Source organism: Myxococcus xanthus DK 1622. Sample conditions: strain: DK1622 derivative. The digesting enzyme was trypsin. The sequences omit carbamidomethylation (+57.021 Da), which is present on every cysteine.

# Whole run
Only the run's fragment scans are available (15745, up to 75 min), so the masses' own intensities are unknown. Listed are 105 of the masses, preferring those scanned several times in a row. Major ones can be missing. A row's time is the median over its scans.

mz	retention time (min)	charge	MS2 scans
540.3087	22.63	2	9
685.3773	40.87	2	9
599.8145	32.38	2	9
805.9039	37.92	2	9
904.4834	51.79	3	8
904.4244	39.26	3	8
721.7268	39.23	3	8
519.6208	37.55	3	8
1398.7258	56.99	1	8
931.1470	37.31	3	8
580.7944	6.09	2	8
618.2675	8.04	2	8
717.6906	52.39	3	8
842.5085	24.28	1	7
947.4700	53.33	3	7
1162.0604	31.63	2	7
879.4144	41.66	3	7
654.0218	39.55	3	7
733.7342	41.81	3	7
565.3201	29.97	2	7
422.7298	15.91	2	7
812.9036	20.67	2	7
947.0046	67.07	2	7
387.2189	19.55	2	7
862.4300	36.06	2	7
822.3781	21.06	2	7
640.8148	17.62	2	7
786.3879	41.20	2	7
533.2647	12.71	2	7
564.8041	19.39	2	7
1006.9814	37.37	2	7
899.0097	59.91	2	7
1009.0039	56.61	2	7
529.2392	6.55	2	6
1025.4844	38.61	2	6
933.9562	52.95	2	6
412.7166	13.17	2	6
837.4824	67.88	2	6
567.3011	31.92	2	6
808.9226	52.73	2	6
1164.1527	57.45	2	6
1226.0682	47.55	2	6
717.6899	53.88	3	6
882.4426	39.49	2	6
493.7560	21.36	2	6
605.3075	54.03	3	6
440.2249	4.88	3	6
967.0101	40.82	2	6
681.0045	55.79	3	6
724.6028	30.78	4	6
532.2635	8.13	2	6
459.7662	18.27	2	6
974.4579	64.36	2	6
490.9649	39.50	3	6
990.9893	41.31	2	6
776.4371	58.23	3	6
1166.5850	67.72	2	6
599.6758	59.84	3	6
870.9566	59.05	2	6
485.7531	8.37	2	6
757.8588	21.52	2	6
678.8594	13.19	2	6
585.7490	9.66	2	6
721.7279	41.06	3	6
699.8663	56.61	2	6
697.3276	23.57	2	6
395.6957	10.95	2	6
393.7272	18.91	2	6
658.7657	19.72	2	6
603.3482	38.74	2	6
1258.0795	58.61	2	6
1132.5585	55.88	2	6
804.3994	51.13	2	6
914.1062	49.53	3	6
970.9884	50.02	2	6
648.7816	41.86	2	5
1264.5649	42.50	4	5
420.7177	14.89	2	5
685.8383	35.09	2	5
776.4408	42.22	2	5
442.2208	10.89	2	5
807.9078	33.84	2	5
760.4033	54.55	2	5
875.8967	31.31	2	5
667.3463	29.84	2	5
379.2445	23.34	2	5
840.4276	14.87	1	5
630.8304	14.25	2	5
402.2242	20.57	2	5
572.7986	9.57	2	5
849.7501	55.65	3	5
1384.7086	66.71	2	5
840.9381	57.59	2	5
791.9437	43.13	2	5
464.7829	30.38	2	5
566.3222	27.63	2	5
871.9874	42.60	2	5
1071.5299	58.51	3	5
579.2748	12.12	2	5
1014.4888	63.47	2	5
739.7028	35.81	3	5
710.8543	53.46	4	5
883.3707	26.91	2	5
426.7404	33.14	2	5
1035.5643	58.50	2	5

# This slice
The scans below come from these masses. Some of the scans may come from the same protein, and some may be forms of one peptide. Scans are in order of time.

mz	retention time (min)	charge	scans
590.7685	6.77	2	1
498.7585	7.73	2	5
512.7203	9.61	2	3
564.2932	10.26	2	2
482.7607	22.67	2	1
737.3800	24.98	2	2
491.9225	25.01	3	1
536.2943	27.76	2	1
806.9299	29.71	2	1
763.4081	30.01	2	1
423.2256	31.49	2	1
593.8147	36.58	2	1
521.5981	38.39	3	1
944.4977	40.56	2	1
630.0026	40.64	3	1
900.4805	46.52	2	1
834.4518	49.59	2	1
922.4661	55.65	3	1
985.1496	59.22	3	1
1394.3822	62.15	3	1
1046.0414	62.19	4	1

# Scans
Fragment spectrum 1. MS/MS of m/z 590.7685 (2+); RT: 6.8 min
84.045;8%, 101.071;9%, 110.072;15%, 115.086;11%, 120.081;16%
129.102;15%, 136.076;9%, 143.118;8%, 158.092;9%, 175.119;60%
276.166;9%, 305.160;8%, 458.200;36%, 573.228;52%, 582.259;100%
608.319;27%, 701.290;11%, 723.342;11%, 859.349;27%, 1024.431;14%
Peptide candidates:
- REGDDQSAFR	almost certain
Protein: Uncharacterized protein (MXAN_1372, Q1DCJ4)
Fragment annotation:
E-H2O immonium 84.045
Q immonium 101.071
F immonium 120.081
y1-NH3 158.092
y1 175.119
y2-NH3 305.160
b4 458.200
b5 573.228
precursor-NH3++ 582.259
y5 608.319
b6 701.290
y6 723.342
b8 859.349
y9 1024.431

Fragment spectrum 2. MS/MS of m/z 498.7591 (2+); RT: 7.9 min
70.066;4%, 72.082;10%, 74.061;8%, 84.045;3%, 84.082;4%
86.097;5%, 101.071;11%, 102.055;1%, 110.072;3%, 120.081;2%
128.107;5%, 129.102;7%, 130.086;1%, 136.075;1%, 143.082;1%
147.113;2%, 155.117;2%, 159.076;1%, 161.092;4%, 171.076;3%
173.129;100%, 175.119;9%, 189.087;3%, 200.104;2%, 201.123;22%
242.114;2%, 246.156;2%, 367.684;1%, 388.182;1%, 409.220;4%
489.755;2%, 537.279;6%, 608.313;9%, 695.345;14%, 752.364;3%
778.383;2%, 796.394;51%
Peptide candidates:
- TVTSAQYAR	almost certain
Protein: Receptor family ligand-binding protein (MXAN_1262, Q1DCV4)
Fragment annotation:
V immonium 72.082
a1 74.061
Q-NH3 immonium 84.045
Q immonium 101.071
Y immonium 136.075
internal-SA 159.076
internal-TS-CO 161.092
internal-TS-H2O 171.076
a2 173.129
y1 175.119
internal-TS 189.087
internal-AQ 200.104
b2 201.123
y2 246.156
internal-TSAQ 388.182
y3 409.220
precursor-H2O++ 489.755
y4 537.279
y5 608.313
y6 695.345
y7-H2O 778.383
y7 796.394

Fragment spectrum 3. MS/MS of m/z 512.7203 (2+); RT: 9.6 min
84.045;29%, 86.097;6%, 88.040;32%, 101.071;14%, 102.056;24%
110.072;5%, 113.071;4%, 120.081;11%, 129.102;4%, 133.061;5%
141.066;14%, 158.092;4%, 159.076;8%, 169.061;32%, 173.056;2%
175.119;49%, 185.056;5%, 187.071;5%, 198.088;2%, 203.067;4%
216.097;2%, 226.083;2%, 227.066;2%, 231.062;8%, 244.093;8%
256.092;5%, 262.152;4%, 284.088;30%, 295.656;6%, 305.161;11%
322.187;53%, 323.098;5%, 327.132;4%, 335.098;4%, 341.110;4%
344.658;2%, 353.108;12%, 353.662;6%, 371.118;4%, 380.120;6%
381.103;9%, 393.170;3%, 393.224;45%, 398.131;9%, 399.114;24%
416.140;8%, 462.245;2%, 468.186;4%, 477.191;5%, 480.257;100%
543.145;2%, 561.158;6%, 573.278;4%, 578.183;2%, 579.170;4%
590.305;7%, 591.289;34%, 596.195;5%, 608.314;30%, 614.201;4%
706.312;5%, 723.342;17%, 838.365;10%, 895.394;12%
Compared with scan 1, the neutral mass is about 156.10 Da lighter. Recurring here: scan 1's y1, y5 and y6.
Peptide candidates:
- EGDDQSAFR	almost certain
Protein: Uncharacterized protein (MXAN_1372, Q1DCJ4)
Fragment annotation:
E-H2O immonium 84.045
D immonium 88.040
Q immonium 101.071
a1 102.056
F immonium 120.081
y1-NH3 158.092
a2 159.076
b2-H2O 169.061
internal-GD 173.056
y1 175.119
b2 187.071
internal-QS-H2O 198.088
internal-DD-CO 203.067
internal-QS 216.097
internal-DD 231.062
internal-DQ 244.093
b3-H2O 284.088
y5-H2O++ 295.656
y2-NH3 305.161
y2 322.187
y6-NH3++ 353.662
y3 393.224
b4-H2O 399.114
internal-GDDQ 416.140
y4-H2O 462.245
y4 480.257
y5-H2O 590.305
y5-NH3 591.289
y5 608.314
b6-H2O 614.201
y6-NH3 706.312
y6 723.342
y7 838.365
y8 895.394

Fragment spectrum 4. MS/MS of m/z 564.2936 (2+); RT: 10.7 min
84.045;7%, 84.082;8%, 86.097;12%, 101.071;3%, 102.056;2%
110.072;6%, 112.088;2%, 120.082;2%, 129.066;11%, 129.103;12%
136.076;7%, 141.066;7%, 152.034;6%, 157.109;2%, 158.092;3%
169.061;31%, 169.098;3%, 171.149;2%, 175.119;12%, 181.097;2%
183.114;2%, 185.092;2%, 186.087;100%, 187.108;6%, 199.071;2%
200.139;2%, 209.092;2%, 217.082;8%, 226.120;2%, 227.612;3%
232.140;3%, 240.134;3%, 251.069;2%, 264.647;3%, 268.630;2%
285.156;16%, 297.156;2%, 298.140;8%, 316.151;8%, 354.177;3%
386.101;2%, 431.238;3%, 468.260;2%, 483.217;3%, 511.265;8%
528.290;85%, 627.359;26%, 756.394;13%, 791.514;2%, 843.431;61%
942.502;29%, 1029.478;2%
Peptide candidates:
- GQVSEVPAGAGR	almost certain
Protein: Lipoprotein (MXAN_5986, Q1CZQ2)
Fragment annotation:
E-H2O immonium 84.045
Q immonium 101.071
E immonium 102.056
R-NH3 immonium 112.088
internal-AG 129.066
y1-H2O 157.109
a2 158.092
b2-NH3 169.061
internal-PA 169.098
y1 175.119
b2 186.087
internal-VS 187.108
internal-SE-H2O 199.071
internal-SE 217.082
internal-PAG 226.120
y2 232.140
y6++ 264.647
b3 285.156
internal-PAGA 297.156
internal-VSE-H2O 298.140
internal-VSE 316.151
b4-H2O 354.177
y5 431.238
b5-H2O 483.217
y6-NH3 511.265
y6 528.290
y7 627.359
y8 756.394
y9 843.431
y10 942.502

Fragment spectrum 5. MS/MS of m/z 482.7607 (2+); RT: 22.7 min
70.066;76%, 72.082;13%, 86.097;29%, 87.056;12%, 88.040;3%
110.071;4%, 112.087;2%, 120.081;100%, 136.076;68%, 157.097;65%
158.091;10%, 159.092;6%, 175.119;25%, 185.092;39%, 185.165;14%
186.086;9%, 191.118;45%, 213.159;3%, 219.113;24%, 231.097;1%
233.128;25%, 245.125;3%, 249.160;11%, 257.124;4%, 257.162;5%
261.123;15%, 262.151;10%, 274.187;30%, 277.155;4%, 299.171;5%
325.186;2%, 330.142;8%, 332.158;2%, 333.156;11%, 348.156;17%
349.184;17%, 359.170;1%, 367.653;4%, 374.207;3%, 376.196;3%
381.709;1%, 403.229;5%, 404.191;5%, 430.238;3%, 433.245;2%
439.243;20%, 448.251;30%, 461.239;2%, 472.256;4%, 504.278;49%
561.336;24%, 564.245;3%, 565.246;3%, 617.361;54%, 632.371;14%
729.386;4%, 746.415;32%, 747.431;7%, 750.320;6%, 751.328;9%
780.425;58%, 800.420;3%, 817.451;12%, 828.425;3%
Peptide candidates:
- SPYLTEVR	almost certain
Protein: Cytochrome c (MXAN_6078, Q1CZG0)
Fragment annotation:
P immonium 70.066
V immonium 72.082
L/I immonium 86.097
R-NH3 immonium 112.087
Y immonium 136.076
a2 157.097
y1-NH3 158.091
y1 175.119
b2 185.092
internal-TE 231.097
internal-PY-CO 233.128
internal-YL-CO 249.160
y2-NH3 257.162
internal-PY 261.123
y2 274.187
internal-YL 277.155
b3-H2O 330.142
b3 348.156
internal-PYL 374.207
y6-H2O++ 381.709
y3 403.229
y7-H2O++ 430.238
a4 433.245
y7++ 439.243
b4 461.239
y4 504.278
y5 617.361
y6 780.425
Probably mixed in: FANALVSSR/2 at m/z 482.76, with b2 219.113, y2 262.151, b3 333.156, y3 349.184, b4 404.191, y4 448.251, y5 561.336, y6 632.371, y7 746.415, y8 817.451

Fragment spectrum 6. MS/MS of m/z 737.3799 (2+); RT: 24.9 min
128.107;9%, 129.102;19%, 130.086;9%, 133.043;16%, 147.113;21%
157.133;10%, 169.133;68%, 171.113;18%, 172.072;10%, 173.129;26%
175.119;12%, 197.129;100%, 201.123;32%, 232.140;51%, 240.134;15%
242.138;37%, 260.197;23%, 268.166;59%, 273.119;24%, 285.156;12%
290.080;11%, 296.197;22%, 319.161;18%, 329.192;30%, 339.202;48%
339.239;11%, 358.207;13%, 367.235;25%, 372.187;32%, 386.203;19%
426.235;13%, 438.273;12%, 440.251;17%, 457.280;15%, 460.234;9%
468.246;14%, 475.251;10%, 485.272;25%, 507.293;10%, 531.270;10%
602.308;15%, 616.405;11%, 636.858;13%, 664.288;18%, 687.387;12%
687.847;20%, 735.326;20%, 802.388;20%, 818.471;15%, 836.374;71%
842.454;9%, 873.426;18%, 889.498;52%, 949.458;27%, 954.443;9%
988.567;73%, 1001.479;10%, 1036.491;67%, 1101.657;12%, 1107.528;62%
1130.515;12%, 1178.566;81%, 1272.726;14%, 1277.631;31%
Peptide candidates:
- VPVAASITATSEDGR	almost certain
Protein: Uncharacterized protein (MXAN_1372, Q1DCJ4)
Fragment annotation:
a2 169.133
internal-VA 171.113
y1 175.119
b2 197.129
y2 232.140
internal-PVA 268.166
b3 296.197
internal-PVAA 339.202
a4 339.239
b4 367.235
internal-PVAAS 426.235
b5 438.273
b6-H2O 507.293
y6 664.288
y14++ 687.847
y7 735.326
y8 836.374
y9 949.458
y10 1036.491
y11 1107.528
y12 1178.566
y13 1277.631
Probably mixed in: VTGNIVASDKVELK/2 at m/z 736.92, with y1 147.113, b2 201.123, y2 260.197, b4 372.187, b5 485.272, y5 616.405, y8 889.498, y9 988.567, y10 1101.657

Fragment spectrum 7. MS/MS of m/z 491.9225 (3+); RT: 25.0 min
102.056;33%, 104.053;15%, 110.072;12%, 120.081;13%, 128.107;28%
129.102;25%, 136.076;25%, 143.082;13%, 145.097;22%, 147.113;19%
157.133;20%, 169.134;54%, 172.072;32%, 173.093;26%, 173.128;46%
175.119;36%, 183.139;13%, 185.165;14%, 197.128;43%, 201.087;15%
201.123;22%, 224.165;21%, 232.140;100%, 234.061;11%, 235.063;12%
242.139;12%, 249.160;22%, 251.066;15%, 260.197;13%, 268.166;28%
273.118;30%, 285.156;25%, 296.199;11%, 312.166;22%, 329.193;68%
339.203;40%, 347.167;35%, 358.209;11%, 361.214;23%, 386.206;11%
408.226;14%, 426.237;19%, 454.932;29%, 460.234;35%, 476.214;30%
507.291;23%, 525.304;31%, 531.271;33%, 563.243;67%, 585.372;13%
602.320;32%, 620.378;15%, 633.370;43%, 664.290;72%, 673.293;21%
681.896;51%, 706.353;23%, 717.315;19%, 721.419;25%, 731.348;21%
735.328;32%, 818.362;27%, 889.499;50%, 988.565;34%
The same neutral mass as scan 6, at another charge and at about the same time. Recurring here: that scan's b2, b3, y1, y2, y6 and y7.
Peptide candidates:
- VPVAASITATSEDGR	almost certain
Protein: Uncharacterized protein (MXAN_1372, Q1DCJ4)
Fragment annotation:
E immonium 102.056
a2 169.134
y1 175.119
b2 197.128
y2 232.140
internal-PVA 268.166
y5-H2O++ 273.118
b3 296.199
internal-PVAA 339.203
y3 347.167
internal-PVAAS 426.237
y4 476.214
b6-H2O 507.291
b6 525.304
y5 563.243
b7-H2O 620.378
y6 664.290
y7-H2O 717.315
b8-H2O 721.419
y7 735.328
y8-H2O 818.362

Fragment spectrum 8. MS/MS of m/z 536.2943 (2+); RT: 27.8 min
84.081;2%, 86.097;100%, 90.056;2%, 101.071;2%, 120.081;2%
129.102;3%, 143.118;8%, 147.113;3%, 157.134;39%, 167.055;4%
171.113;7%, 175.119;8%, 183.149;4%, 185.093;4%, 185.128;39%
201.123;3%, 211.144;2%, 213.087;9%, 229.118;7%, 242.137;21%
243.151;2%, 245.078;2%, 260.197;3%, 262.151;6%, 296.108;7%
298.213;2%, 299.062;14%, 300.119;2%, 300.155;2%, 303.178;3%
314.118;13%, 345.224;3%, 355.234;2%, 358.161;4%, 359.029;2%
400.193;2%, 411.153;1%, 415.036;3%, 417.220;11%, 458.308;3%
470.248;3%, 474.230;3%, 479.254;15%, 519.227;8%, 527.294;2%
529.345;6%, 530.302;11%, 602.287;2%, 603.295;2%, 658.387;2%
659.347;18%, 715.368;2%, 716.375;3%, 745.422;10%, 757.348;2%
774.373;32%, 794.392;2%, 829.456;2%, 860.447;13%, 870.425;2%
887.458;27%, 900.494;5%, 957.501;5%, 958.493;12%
Peptide candidates:
- LALDEINQR	almost certain
Protein: Receptor family ligand-binding protein (MXAN_1262, Q1DCV4)
Fragment annotation:
L/I immonium 86.097
Q immonium 101.071
a2 157.134
y1 175.119
b2 185.128
internal-LD-CO 201.123
internal-LD 229.118
internal-DE 245.078
b3 298.213
internal-ALD 300.155
y2 303.178
internal-LDE 358.161
y3-NH3 400.193
y3 417.220
y4 530.302
y5 659.347
y6-NH3 757.348
y6 774.373
y7-NH3 870.425
y7 887.458
y8 958.493
Probably mixed in: LPDSEALAVR/2 at m/z 535.80, with b2 211.144, y3 345.224, y4 458.308, y5 529.345, y6 658.387, y7 745.422, y8 860.447, y9 957.501

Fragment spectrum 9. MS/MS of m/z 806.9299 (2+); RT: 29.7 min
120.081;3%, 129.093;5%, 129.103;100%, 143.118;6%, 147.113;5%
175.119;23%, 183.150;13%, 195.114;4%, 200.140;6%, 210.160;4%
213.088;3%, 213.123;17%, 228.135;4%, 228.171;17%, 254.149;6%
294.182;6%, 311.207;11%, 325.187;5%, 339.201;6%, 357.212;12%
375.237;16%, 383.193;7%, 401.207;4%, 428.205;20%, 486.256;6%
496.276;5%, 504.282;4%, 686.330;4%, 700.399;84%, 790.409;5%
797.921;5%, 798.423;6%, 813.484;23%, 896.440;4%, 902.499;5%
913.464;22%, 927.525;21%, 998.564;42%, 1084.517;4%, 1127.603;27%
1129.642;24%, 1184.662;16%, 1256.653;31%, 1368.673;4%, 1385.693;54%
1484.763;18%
Peptide candidates:
- KVEEEANLPVESLR	almost certain
Protein: RNA polymerase sigma factor RpoD (rpoD, P17531)
Fragment annotation:
y1 175.119
internal-NL-CO 200.140
b2-H2O 210.160
internal-NL 228.135
b2 228.171
internal-NLP 325.187
b3-H2O 339.201
b3 357.212
y3 375.237
b4 486.256
y4 504.282
b6 686.330
y6 700.399
precursor-H2O++ 797.921
precursor-NH3++ 798.423
y7 813.484
b8-NH3 896.440
b8 913.464
y8 927.525
y9 998.564
y10 1127.603
y11 1256.653
y12-NH3 1368.673
y12 1385.693
y13 1484.763

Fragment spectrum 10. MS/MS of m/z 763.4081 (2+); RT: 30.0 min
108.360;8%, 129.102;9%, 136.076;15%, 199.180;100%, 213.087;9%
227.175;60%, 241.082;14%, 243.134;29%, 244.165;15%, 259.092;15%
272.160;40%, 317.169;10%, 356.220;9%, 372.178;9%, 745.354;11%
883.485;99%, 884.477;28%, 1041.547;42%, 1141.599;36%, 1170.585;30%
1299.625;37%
Peptide candidates:
- ILEEGTPAEIAASPK	highly likely
Protein: Lipopolysaccharide export system ATP-binding protein LptB (MXAN_1060, Q1DDF2)
Fragment annotation:
y1-H2O 129.102
a2 199.180
b2 227.175
internal-EE-H2O 241.082
internal-LE 243.134
y2 244.165
internal-EE 259.092
b3 356.220
y9 883.485
y11 1041.547
y12 1170.585
y13 1299.625

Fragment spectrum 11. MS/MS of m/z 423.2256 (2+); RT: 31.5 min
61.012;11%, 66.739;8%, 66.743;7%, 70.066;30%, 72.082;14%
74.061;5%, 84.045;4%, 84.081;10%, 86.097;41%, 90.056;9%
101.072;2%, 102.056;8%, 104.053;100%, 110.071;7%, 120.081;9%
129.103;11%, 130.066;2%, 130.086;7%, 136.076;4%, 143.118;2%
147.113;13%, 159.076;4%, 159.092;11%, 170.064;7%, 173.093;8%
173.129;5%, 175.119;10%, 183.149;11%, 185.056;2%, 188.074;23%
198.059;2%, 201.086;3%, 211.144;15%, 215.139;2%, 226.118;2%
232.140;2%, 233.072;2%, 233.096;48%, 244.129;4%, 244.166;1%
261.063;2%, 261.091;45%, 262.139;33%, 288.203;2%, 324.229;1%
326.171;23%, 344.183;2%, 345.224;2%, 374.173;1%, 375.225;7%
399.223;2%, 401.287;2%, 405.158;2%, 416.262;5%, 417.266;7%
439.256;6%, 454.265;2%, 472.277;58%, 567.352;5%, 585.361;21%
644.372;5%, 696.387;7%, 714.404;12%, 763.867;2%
Peptide candidates:
- MELPLDK	almost certain
Protein: RNA polymerase sigma factor RpoD (rpoD, P17531)
Fragment annotation:
P immonium 70.066
E-H2O immonium 84.045
K-NH3 immonium 84.081
L/I immonium 86.097
E immonium 102.056
M immonium 104.053
y1-H2O 129.103
y1-NH3 130.086
y1 147.113
internal-LP-CO 183.149
internal-LP 211.144
a2 233.096
y2-H2O 244.129
b2 261.091
y2 262.139
internal-LPL 324.229
internal-PLD 326.171
b3 374.173
y3 375.225
internal-LPLD 439.256
y4-H2O 454.265
y4 472.277
y5-H2O 567.352
y5 585.361
y6-H2O 696.387
y6 714.404

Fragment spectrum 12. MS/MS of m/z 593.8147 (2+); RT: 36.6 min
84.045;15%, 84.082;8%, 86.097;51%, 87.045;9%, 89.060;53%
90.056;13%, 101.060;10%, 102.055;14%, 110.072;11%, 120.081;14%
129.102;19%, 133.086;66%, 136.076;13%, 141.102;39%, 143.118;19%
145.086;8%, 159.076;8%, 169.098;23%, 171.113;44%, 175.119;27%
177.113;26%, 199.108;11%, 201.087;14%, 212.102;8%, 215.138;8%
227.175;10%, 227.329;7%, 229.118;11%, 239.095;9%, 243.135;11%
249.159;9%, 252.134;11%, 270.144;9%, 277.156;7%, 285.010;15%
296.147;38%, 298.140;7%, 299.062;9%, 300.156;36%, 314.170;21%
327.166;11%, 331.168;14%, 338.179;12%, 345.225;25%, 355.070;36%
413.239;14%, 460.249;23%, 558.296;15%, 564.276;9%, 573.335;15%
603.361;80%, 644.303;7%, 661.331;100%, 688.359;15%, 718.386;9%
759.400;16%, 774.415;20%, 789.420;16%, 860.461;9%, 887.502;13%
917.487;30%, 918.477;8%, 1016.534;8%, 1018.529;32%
Peptide candidates:
- APTGAADPFALR	almost certain
Protein: Glycine--tRNA ligase beta subunit (glyS, Q1D7R9)
Fragment annotation:
L/I immonium 86.097
F immonium 120.081
a2 141.102
b2 169.098
y1 175.119
b3-H2O 252.134
b3 270.144
b4 327.166
y11++ 558.296
y5 603.361
y6 718.386
y7 789.420
y8 860.461
y9 917.487
y10 1018.529

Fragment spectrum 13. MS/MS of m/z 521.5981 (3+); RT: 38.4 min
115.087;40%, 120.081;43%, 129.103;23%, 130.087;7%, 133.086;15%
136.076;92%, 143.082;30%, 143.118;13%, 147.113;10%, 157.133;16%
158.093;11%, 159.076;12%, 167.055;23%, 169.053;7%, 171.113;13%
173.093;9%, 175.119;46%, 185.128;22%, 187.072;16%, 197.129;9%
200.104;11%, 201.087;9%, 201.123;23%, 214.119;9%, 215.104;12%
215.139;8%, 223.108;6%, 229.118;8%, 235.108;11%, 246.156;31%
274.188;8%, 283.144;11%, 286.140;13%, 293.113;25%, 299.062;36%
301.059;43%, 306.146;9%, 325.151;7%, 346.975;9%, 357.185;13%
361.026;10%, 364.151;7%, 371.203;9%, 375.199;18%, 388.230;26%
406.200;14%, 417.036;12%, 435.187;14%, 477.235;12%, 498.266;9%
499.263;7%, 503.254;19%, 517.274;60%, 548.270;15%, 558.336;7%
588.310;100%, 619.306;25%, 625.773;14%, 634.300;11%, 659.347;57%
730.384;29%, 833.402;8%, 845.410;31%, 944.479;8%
Peptide candidates:
- AAYELAVDAAAENVR	almost certain
Protein: adenosine deaminase (add, Q1DC52)
Fragment annotation:
a2 115.087
Y immonium 136.076
b2 143.082
internal-AV-CO 143.118
internal-LA-CO 157.133
y1-NH3 158.093
internal-DA-CO 159.076
internal-AV 171.113
internal-AE-CO 173.093
y1 175.119
internal-LA 185.128
internal-DA 187.072
internal-AE 201.087
internal-NV 214.119
internal-VD 215.104
internal-AY 235.108
y2 274.188
internal-AVD 286.140
internal-YE 293.113
b3 306.146
y7-NH3++ 357.185
internal-AYE 364.151
y3-NH3 371.203
y3 388.230
internal-YEL 406.200
b4 435.187
internal-AYEL 477.235
y4-H2O 499.263
y4 517.274
b5 548.270
y5 588.310
b6 619.306
y6 659.347
y7 730.384
b8 833.402
y8 845.410
y9 944.479

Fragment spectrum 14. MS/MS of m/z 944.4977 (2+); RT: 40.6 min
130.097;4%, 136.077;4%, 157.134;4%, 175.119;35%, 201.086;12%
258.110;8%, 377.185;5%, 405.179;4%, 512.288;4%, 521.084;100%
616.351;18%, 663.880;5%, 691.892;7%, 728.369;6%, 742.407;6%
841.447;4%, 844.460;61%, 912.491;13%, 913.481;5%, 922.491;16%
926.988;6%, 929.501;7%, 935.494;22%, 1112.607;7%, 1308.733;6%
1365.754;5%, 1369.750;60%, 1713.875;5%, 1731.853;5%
Peptide candidates:
- AEGFTGPVTVALESPTRR	highly likely
Protein: Uncharacterized protein (MXAN_1372, Q1DCJ4)
Fragment annotation:
y1 175.119
b2 201.086
b3 258.110
b4 405.179
y4-NH3 512.288
y5 616.351
y13++ 691.892
y6-NH3 728.369
y14++ 742.407
y7-NH3 841.447
y16++ 844.460
y8-NH3 912.491
y8 929.501
precursor-H2O++ 935.494
y10-NH3 1112.607
y12-NH3 1308.733
y13-NH3 1365.754
b17 1713.875

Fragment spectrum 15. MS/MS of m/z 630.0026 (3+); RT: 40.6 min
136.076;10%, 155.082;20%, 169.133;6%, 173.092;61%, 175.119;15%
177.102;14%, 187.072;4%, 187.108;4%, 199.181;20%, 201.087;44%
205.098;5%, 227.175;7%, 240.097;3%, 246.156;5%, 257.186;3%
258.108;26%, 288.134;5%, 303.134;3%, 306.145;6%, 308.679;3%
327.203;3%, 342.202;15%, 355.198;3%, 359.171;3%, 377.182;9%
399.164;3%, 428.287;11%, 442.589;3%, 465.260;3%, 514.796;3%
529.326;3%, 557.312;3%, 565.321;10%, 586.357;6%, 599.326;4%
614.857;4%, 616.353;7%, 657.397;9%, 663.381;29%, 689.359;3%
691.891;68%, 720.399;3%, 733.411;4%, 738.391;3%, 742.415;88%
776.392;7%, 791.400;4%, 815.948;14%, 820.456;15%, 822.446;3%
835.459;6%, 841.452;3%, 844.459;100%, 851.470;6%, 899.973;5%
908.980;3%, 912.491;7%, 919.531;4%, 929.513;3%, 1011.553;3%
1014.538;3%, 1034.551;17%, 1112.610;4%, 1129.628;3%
The same neutral mass as scan 14, in a different charge state and at about the same time. Shared peaks include that scan's b2, b3, y1, y5, y8, y13++, y14++ and y16++.
Peptide candidates:
- AEGFTGPVTVALESPTRR	almost certain
Protein: Uncharacterized protein (MXAN_1372, Q1DCJ4)
Fragment annotation:
internal-GP 155.082
a2 173.092
y1 175.119
internal-GF-CO 177.102
internal-EG 187.072
b2 201.087
internal-GF 205.098
b3-H2O 240.097
b3 258.108
internal-GFT-H2O 288.134
internal-GFT 306.145
y5++ 308.679
internal-TGPV 355.198
y8++ 465.260
y9++ 514.796
y10++ 565.321
y5-NH3 599.326
y11++ 614.857
y5 616.353
y12++ 663.381
y13++ 691.891
y14-H2O++ 733.411
y14++ 742.415
y15++ 815.948
y16-H2O++ 835.459
y7-NH3 841.452
y16++ 844.459
y17-H2O++ 899.973
y17++ 908.980
y8-NH3 912.491
y8 929.513
y9-NH3 1011.553
y10-NH3 1112.610
y10 1129.628

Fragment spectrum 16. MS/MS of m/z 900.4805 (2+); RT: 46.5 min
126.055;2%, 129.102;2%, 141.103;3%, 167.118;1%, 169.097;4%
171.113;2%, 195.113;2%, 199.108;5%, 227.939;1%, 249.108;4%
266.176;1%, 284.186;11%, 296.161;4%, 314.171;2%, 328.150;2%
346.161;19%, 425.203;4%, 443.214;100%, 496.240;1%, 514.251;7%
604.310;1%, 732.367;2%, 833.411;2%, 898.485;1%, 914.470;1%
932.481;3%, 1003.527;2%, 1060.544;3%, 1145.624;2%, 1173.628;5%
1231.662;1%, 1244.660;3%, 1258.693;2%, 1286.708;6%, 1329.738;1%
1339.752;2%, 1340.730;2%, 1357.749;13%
Peptide candidates:
- VKDGGFQTVQLIAPPTE	almost certain
Protein: Receptor family ligand-binding protein (MXAN_1262, Q1DCV4)
Fragment annotation:
internal-AP-CO 141.103
internal-PP-CO 167.118
internal-AP 169.097
internal-PT-CO 171.113
internal-PP 195.113
internal-PT 199.108
y2 249.108
internal-PPT 296.161
y3-H2O 328.150
y3 346.161
y4-H2O 425.203
y4 443.214
y5-H2O 496.240
y5 514.251
b6 604.310
b7 732.367
b8 833.411
b9-H2O 914.470
b9 932.481
b10 1060.544
b11 1173.628
b12 1286.708
b13-NH3 1340.730
b13 1357.749

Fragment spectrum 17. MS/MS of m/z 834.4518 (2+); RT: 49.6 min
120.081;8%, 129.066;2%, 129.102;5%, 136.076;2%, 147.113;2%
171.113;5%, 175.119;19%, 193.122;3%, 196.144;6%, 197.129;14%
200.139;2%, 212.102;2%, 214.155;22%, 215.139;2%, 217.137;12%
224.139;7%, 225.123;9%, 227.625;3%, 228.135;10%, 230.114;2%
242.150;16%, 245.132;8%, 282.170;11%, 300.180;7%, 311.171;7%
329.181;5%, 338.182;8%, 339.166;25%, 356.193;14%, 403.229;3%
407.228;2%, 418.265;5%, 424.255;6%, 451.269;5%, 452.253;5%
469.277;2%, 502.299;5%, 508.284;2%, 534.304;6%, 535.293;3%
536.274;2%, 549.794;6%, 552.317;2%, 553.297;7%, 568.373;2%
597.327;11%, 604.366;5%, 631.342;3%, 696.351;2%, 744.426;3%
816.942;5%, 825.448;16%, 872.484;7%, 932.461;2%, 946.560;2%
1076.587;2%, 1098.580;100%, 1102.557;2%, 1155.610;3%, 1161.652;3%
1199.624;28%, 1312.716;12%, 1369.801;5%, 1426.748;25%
Peptide candidates:
- QLNLTPEQLEVLDR	almost certain
Protein: RNA polymerase sigma factor RpoD (rpoD, P17531)
Fragment annotation:
y1 175.119
internal-LT-H2O 197.129
internal-LN-CO 200.139
a2 214.155
internal-LT 215.139
b2-H2O 224.139
b2-NH3 225.123
internal-LN 228.135
b2 242.150
internal-NLT-H2O 311.171
internal-NLT 329.181
b3-H2O 338.182
b3-NH3 339.166
b3 356.193
y3 403.229
b4-H2O 451.269
b4-NH3 452.253
b4 469.277
y4 502.299
y9++ 549.794
b5-H2O 552.317
b5-NH3 553.297
y5 631.342
y6 744.426
precursor-H2O++ 825.448
y7 872.484
y9 1098.580
y10 1199.624
y11 1312.716
y12 1426.748

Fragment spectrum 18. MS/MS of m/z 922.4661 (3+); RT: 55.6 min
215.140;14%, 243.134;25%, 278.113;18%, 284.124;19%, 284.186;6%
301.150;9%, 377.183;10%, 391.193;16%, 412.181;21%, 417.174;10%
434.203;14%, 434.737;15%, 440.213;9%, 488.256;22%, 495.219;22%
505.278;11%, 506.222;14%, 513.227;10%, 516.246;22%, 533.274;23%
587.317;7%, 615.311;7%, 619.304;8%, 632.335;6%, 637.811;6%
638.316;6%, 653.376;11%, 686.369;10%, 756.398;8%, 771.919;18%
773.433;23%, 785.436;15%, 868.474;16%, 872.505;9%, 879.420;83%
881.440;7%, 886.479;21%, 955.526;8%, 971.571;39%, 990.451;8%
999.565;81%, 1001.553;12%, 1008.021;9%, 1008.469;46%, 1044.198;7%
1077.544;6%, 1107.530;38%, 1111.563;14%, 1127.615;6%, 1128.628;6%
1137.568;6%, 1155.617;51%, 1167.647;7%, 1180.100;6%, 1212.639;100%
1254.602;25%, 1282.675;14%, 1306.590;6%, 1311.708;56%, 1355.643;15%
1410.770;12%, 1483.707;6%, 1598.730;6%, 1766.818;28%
Peptide candidates:
- RISMPTVTIPADQTFVEPYIDTDR	almost certain
Protein: Uncharacterized protein (MXAN_1372, Q1DCJ4)
Fragment annotation:
internal-TI 215.140
internal-PAD 284.124
y5-H2O++ 301.150
internal-QTF 377.183
y3 391.193
internal-PADQ 412.181
b8-H2O++ 434.737
y7++ 440.213
y4 506.222
internal-PADQT 513.227
y5 619.304
b6 686.369
b14++ 756.398
b7 785.436
b8-H2O 868.474
y7 879.420
b8 886.479
a9 971.571
y8-H2O 990.451
b9 999.565
y8 1008.469
y9 1107.530
b11 1167.647
y10 1254.602
b12 1282.675
y11 1355.643
y12 1483.707
y13 1598.730
y15 1766.818

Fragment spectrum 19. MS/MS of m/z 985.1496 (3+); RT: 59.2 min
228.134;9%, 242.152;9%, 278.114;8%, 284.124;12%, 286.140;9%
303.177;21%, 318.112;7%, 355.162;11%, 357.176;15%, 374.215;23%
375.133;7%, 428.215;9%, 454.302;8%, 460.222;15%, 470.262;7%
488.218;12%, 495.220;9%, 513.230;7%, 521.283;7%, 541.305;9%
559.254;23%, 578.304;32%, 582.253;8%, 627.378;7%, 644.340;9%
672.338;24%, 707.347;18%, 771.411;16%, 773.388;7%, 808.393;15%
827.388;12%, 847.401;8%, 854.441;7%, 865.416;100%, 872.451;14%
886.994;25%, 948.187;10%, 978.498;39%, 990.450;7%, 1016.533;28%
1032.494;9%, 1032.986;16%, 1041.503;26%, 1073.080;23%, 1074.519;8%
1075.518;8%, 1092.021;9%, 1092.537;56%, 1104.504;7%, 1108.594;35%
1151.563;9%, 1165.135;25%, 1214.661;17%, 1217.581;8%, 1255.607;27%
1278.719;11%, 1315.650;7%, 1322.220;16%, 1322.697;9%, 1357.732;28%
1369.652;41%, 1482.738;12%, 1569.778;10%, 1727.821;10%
Peptide candidates:
- MADGLALVTPGEAGTSLNYNLGTEGFAGAR	almost certain
Protein: Receptor family ligand-binding protein (MXAN_1262, Q1DCV4)
Fragment annotation:
internal-LN 228.134
internal-GLA 242.152
internal-NY 278.114
internal-PGE 284.124
internal-DGL 286.140
y3 303.177
b3 318.112
internal-PGEA 355.162
internal-ADGL 357.176
y4 374.215
b4 375.133
a5 460.222
b5 488.218
internal-PGEAGT 513.230
y5 521.283
b6 559.254
y6 578.304
a7 644.340
b7 672.338
y7 707.347
b8 771.411
y8 808.393
y9-H2O 847.401
b9-H2O 854.441
y9 865.416
b9 872.451
y10 978.498
y21-H2O++ 1032.494
y21-NH3++ 1032.986
y21++ 1041.503
y11-NH3 1075.518
y22++ 1092.021
y11 1092.537
y12 1255.607
y13 1369.652
y14 1482.738
y15 1569.778
y17 1727.821

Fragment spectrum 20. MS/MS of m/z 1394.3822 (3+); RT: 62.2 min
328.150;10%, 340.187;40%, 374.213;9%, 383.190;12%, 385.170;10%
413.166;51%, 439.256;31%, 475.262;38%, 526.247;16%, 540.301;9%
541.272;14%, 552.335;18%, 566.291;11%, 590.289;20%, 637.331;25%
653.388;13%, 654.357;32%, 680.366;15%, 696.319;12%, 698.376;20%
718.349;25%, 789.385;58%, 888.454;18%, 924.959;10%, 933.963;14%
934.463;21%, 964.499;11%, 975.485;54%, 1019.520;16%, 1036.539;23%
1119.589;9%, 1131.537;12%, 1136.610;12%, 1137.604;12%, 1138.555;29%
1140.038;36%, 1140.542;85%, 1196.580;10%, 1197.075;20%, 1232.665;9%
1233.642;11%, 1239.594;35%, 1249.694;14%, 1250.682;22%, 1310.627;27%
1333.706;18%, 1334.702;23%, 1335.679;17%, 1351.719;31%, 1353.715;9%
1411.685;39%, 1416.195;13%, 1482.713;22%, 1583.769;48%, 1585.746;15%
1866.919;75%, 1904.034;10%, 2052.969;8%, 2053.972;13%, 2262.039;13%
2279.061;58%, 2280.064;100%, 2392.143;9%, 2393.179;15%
Peptide candidates:
- INLQNAPEGVTLTPEIVLPEGEPSVTATATYSVAQDTQAR	almost certain
Protein: Uncharacterized protein (MXAN_1372, Q1DCJ4)
Fragment annotation:
internal-TPE 328.150
internal-PEI 340.187
y3 374.213
internal-PEGV 383.190
internal-PEGE 413.166
internal-PEIV 439.256
y4 475.262
internal-PEIVL 552.335
b5-NH3 566.291
y5 590.289
b6-NH3 637.331
b6 654.357
y6 718.349
y7 789.385
y8 888.454
y18-H2O++ 924.959
y18++ 933.963
y18++ 13C 934.463
y9 975.485
b10-NH3 1019.520
b10 1036.539
b11-H2O 1119.589
y22-NH3++ 1131.537
b11 1137.604
y10 1138.555
y22++ 1140.038
y22++ 13C 1140.542
y23++ 1196.580
y23++ 13C 1197.075
b12-H2O 1232.665
b12-NH3 1233.642
y11 1239.594
b12 1250.682
y12 1310.627
b13-H2O 1333.706
b13-NH3 1334.702
b13 1351.719
y13 1411.685
y14 1482.713
y15 1583.769
y18 1866.919
y20 2052.969
y20 13C 2053.972
y22-NH3 2262.039
y22 2279.061
y22 13C 2280.064
y23 2392.143

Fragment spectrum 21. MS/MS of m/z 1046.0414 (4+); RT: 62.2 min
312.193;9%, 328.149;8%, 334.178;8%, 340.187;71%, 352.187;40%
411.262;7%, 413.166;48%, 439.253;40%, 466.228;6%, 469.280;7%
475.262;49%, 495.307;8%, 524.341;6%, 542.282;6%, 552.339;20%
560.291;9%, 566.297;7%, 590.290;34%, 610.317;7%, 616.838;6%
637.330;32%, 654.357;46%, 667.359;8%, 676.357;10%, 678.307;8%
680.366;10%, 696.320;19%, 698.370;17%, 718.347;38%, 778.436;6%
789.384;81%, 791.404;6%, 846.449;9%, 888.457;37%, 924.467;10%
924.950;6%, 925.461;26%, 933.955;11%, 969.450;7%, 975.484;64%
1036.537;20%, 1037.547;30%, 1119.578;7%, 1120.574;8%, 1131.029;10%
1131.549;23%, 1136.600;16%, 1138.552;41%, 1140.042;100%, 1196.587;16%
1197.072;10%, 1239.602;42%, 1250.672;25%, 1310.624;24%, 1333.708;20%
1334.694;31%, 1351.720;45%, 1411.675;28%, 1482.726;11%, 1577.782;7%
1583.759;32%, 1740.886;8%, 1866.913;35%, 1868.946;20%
Same neutral mass as scan 20, at another charge and at about the same time. Shared peaks include that scan's y12, y13, y14, y15, y18, y18++, y22++ and y23++.
Peptide candidates:
- INLQNAPEGVTLTPEIVLPEGEPSVTATATYSVAQDTQAR	almost certain
Protein: Uncharacterized protein (MXAN_1372, Q1DCJ4)
Fragment annotation:
internal-LTP 312.193
internal-TPE 328.149
internal-PEI 340.187
internal-PEGE 413.166
internal-PEIV 439.253
b4 469.280
y4 475.262
internal-PEIVL 552.339
b5-NH3 566.297
y5 590.290
b6-NH3 637.330
b6 654.357
y6 718.347
y7 789.384
y8 888.457
y18-H2O++ 924.950
y18-NH3++ 925.461
y18++ 933.955
y9 975.484
b10 1036.537
b11-H2O 1119.578
b11-NH3 1120.574
y22-H2O++ 1131.029
y10 1138.552
y22++ 1140.042
y23++ 1196.587
y11 1239.602
b12 1250.672
y12 1310.624
b13-H2O 1333.708
b13-NH3 1334.694
b13 1351.720
y13 1411.675
y14 1482.726
y15 1583.759
y18 1866.913

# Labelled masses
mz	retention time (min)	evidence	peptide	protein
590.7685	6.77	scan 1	REGDDQSAFR	Uncharacterized protein (Q1DCJ4)
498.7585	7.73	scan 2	TVTSAQYAR	Receptor family ligand-binding protein (Q1DCV4)
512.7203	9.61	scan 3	EGDDQSAFR	Uncharacterized protein (Q1DCJ4)
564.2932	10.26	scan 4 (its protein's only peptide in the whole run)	GQVSEVPAGAGR	Lipoprotein (Q1CZQ2) (rests on one peptide)
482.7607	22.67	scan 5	SPYLTEVR	Cytochrome c (Q1CZG0)
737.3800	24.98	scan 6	VPVAASITATSEDGR	Uncharacterized protein (Q1DCJ4)
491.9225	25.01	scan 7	VPVAASITATSEDGR	Uncharacterized protein (Q1DCJ4)
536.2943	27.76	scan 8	LALDEINQR	Receptor family ligand-binding protein (Q1DCV4)
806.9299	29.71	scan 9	KVEEEANLPVESLR	rpoD
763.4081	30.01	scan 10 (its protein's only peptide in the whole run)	ILEEGTPAEIAASPK	Lipopolysaccharide export system ATP-binding protein LptB (Q1DDF2) (rests on one peptide)
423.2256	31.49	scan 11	MELPLDK	rpoD
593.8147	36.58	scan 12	APTGAADPFALR	glyS
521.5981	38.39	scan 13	AAYELAVDAAAENVR	add
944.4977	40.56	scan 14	AEGFTGPVTVALESPTRR	Uncharacterized protein (Q1DCJ4)
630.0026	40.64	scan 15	AEGFTGPVTVALESPTRR	Uncharacterized protein (Q1DCJ4)
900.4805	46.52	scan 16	VKDGGFQTVQLIAPPTE	Receptor family ligand-binding protein (Q1DCV4)
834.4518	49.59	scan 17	QLNLTPEQLEVLDR	rpoD
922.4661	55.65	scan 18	RISMPTVTIPADQTFVEPYIDTDR	Uncharacterized protein (Q1DCJ4)
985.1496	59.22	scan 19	MADGLALVTPGEAGTSLNYNLGTEGFAGAR	Receptor family ligand-binding protein (Q1DCV4)
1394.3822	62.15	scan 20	INLQNAPEGVTLTPEIVLPEGEPSVTATATYSVAQDTQAR	Uncharacterized protein (Q1DCJ4)
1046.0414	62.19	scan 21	INLQNAPEGVTLTPEIVLPEGEPSVTATATYSVAQDTQAR	Uncharacterized protein (Q1DCJ4)

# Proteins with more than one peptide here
- Scans 1, 3, 6, 7, 14, 15, 18, 20 and 21: 6 peptides of Uncharacterized protein (MXAN_1372, Q1DCJ4). These scans cover residues 75-124, 186-226 and 231-245 of its 256 residues.
- Scans 2, 8, 16 and 19: 4 peptides of Receptor family ligand-binding protein (MXAN_1262, Q1DCV4). These scans cover residues 93-101, 248-256, 396-425 and 460-476 of its 476 residues.
- Scans 9, 11 and 17: 3 peptides of RNA polymerase sigma factor RpoD (rpoD, P17531). These scans cover residues 417-430, 441-454 and 582-588 of its 708 residues.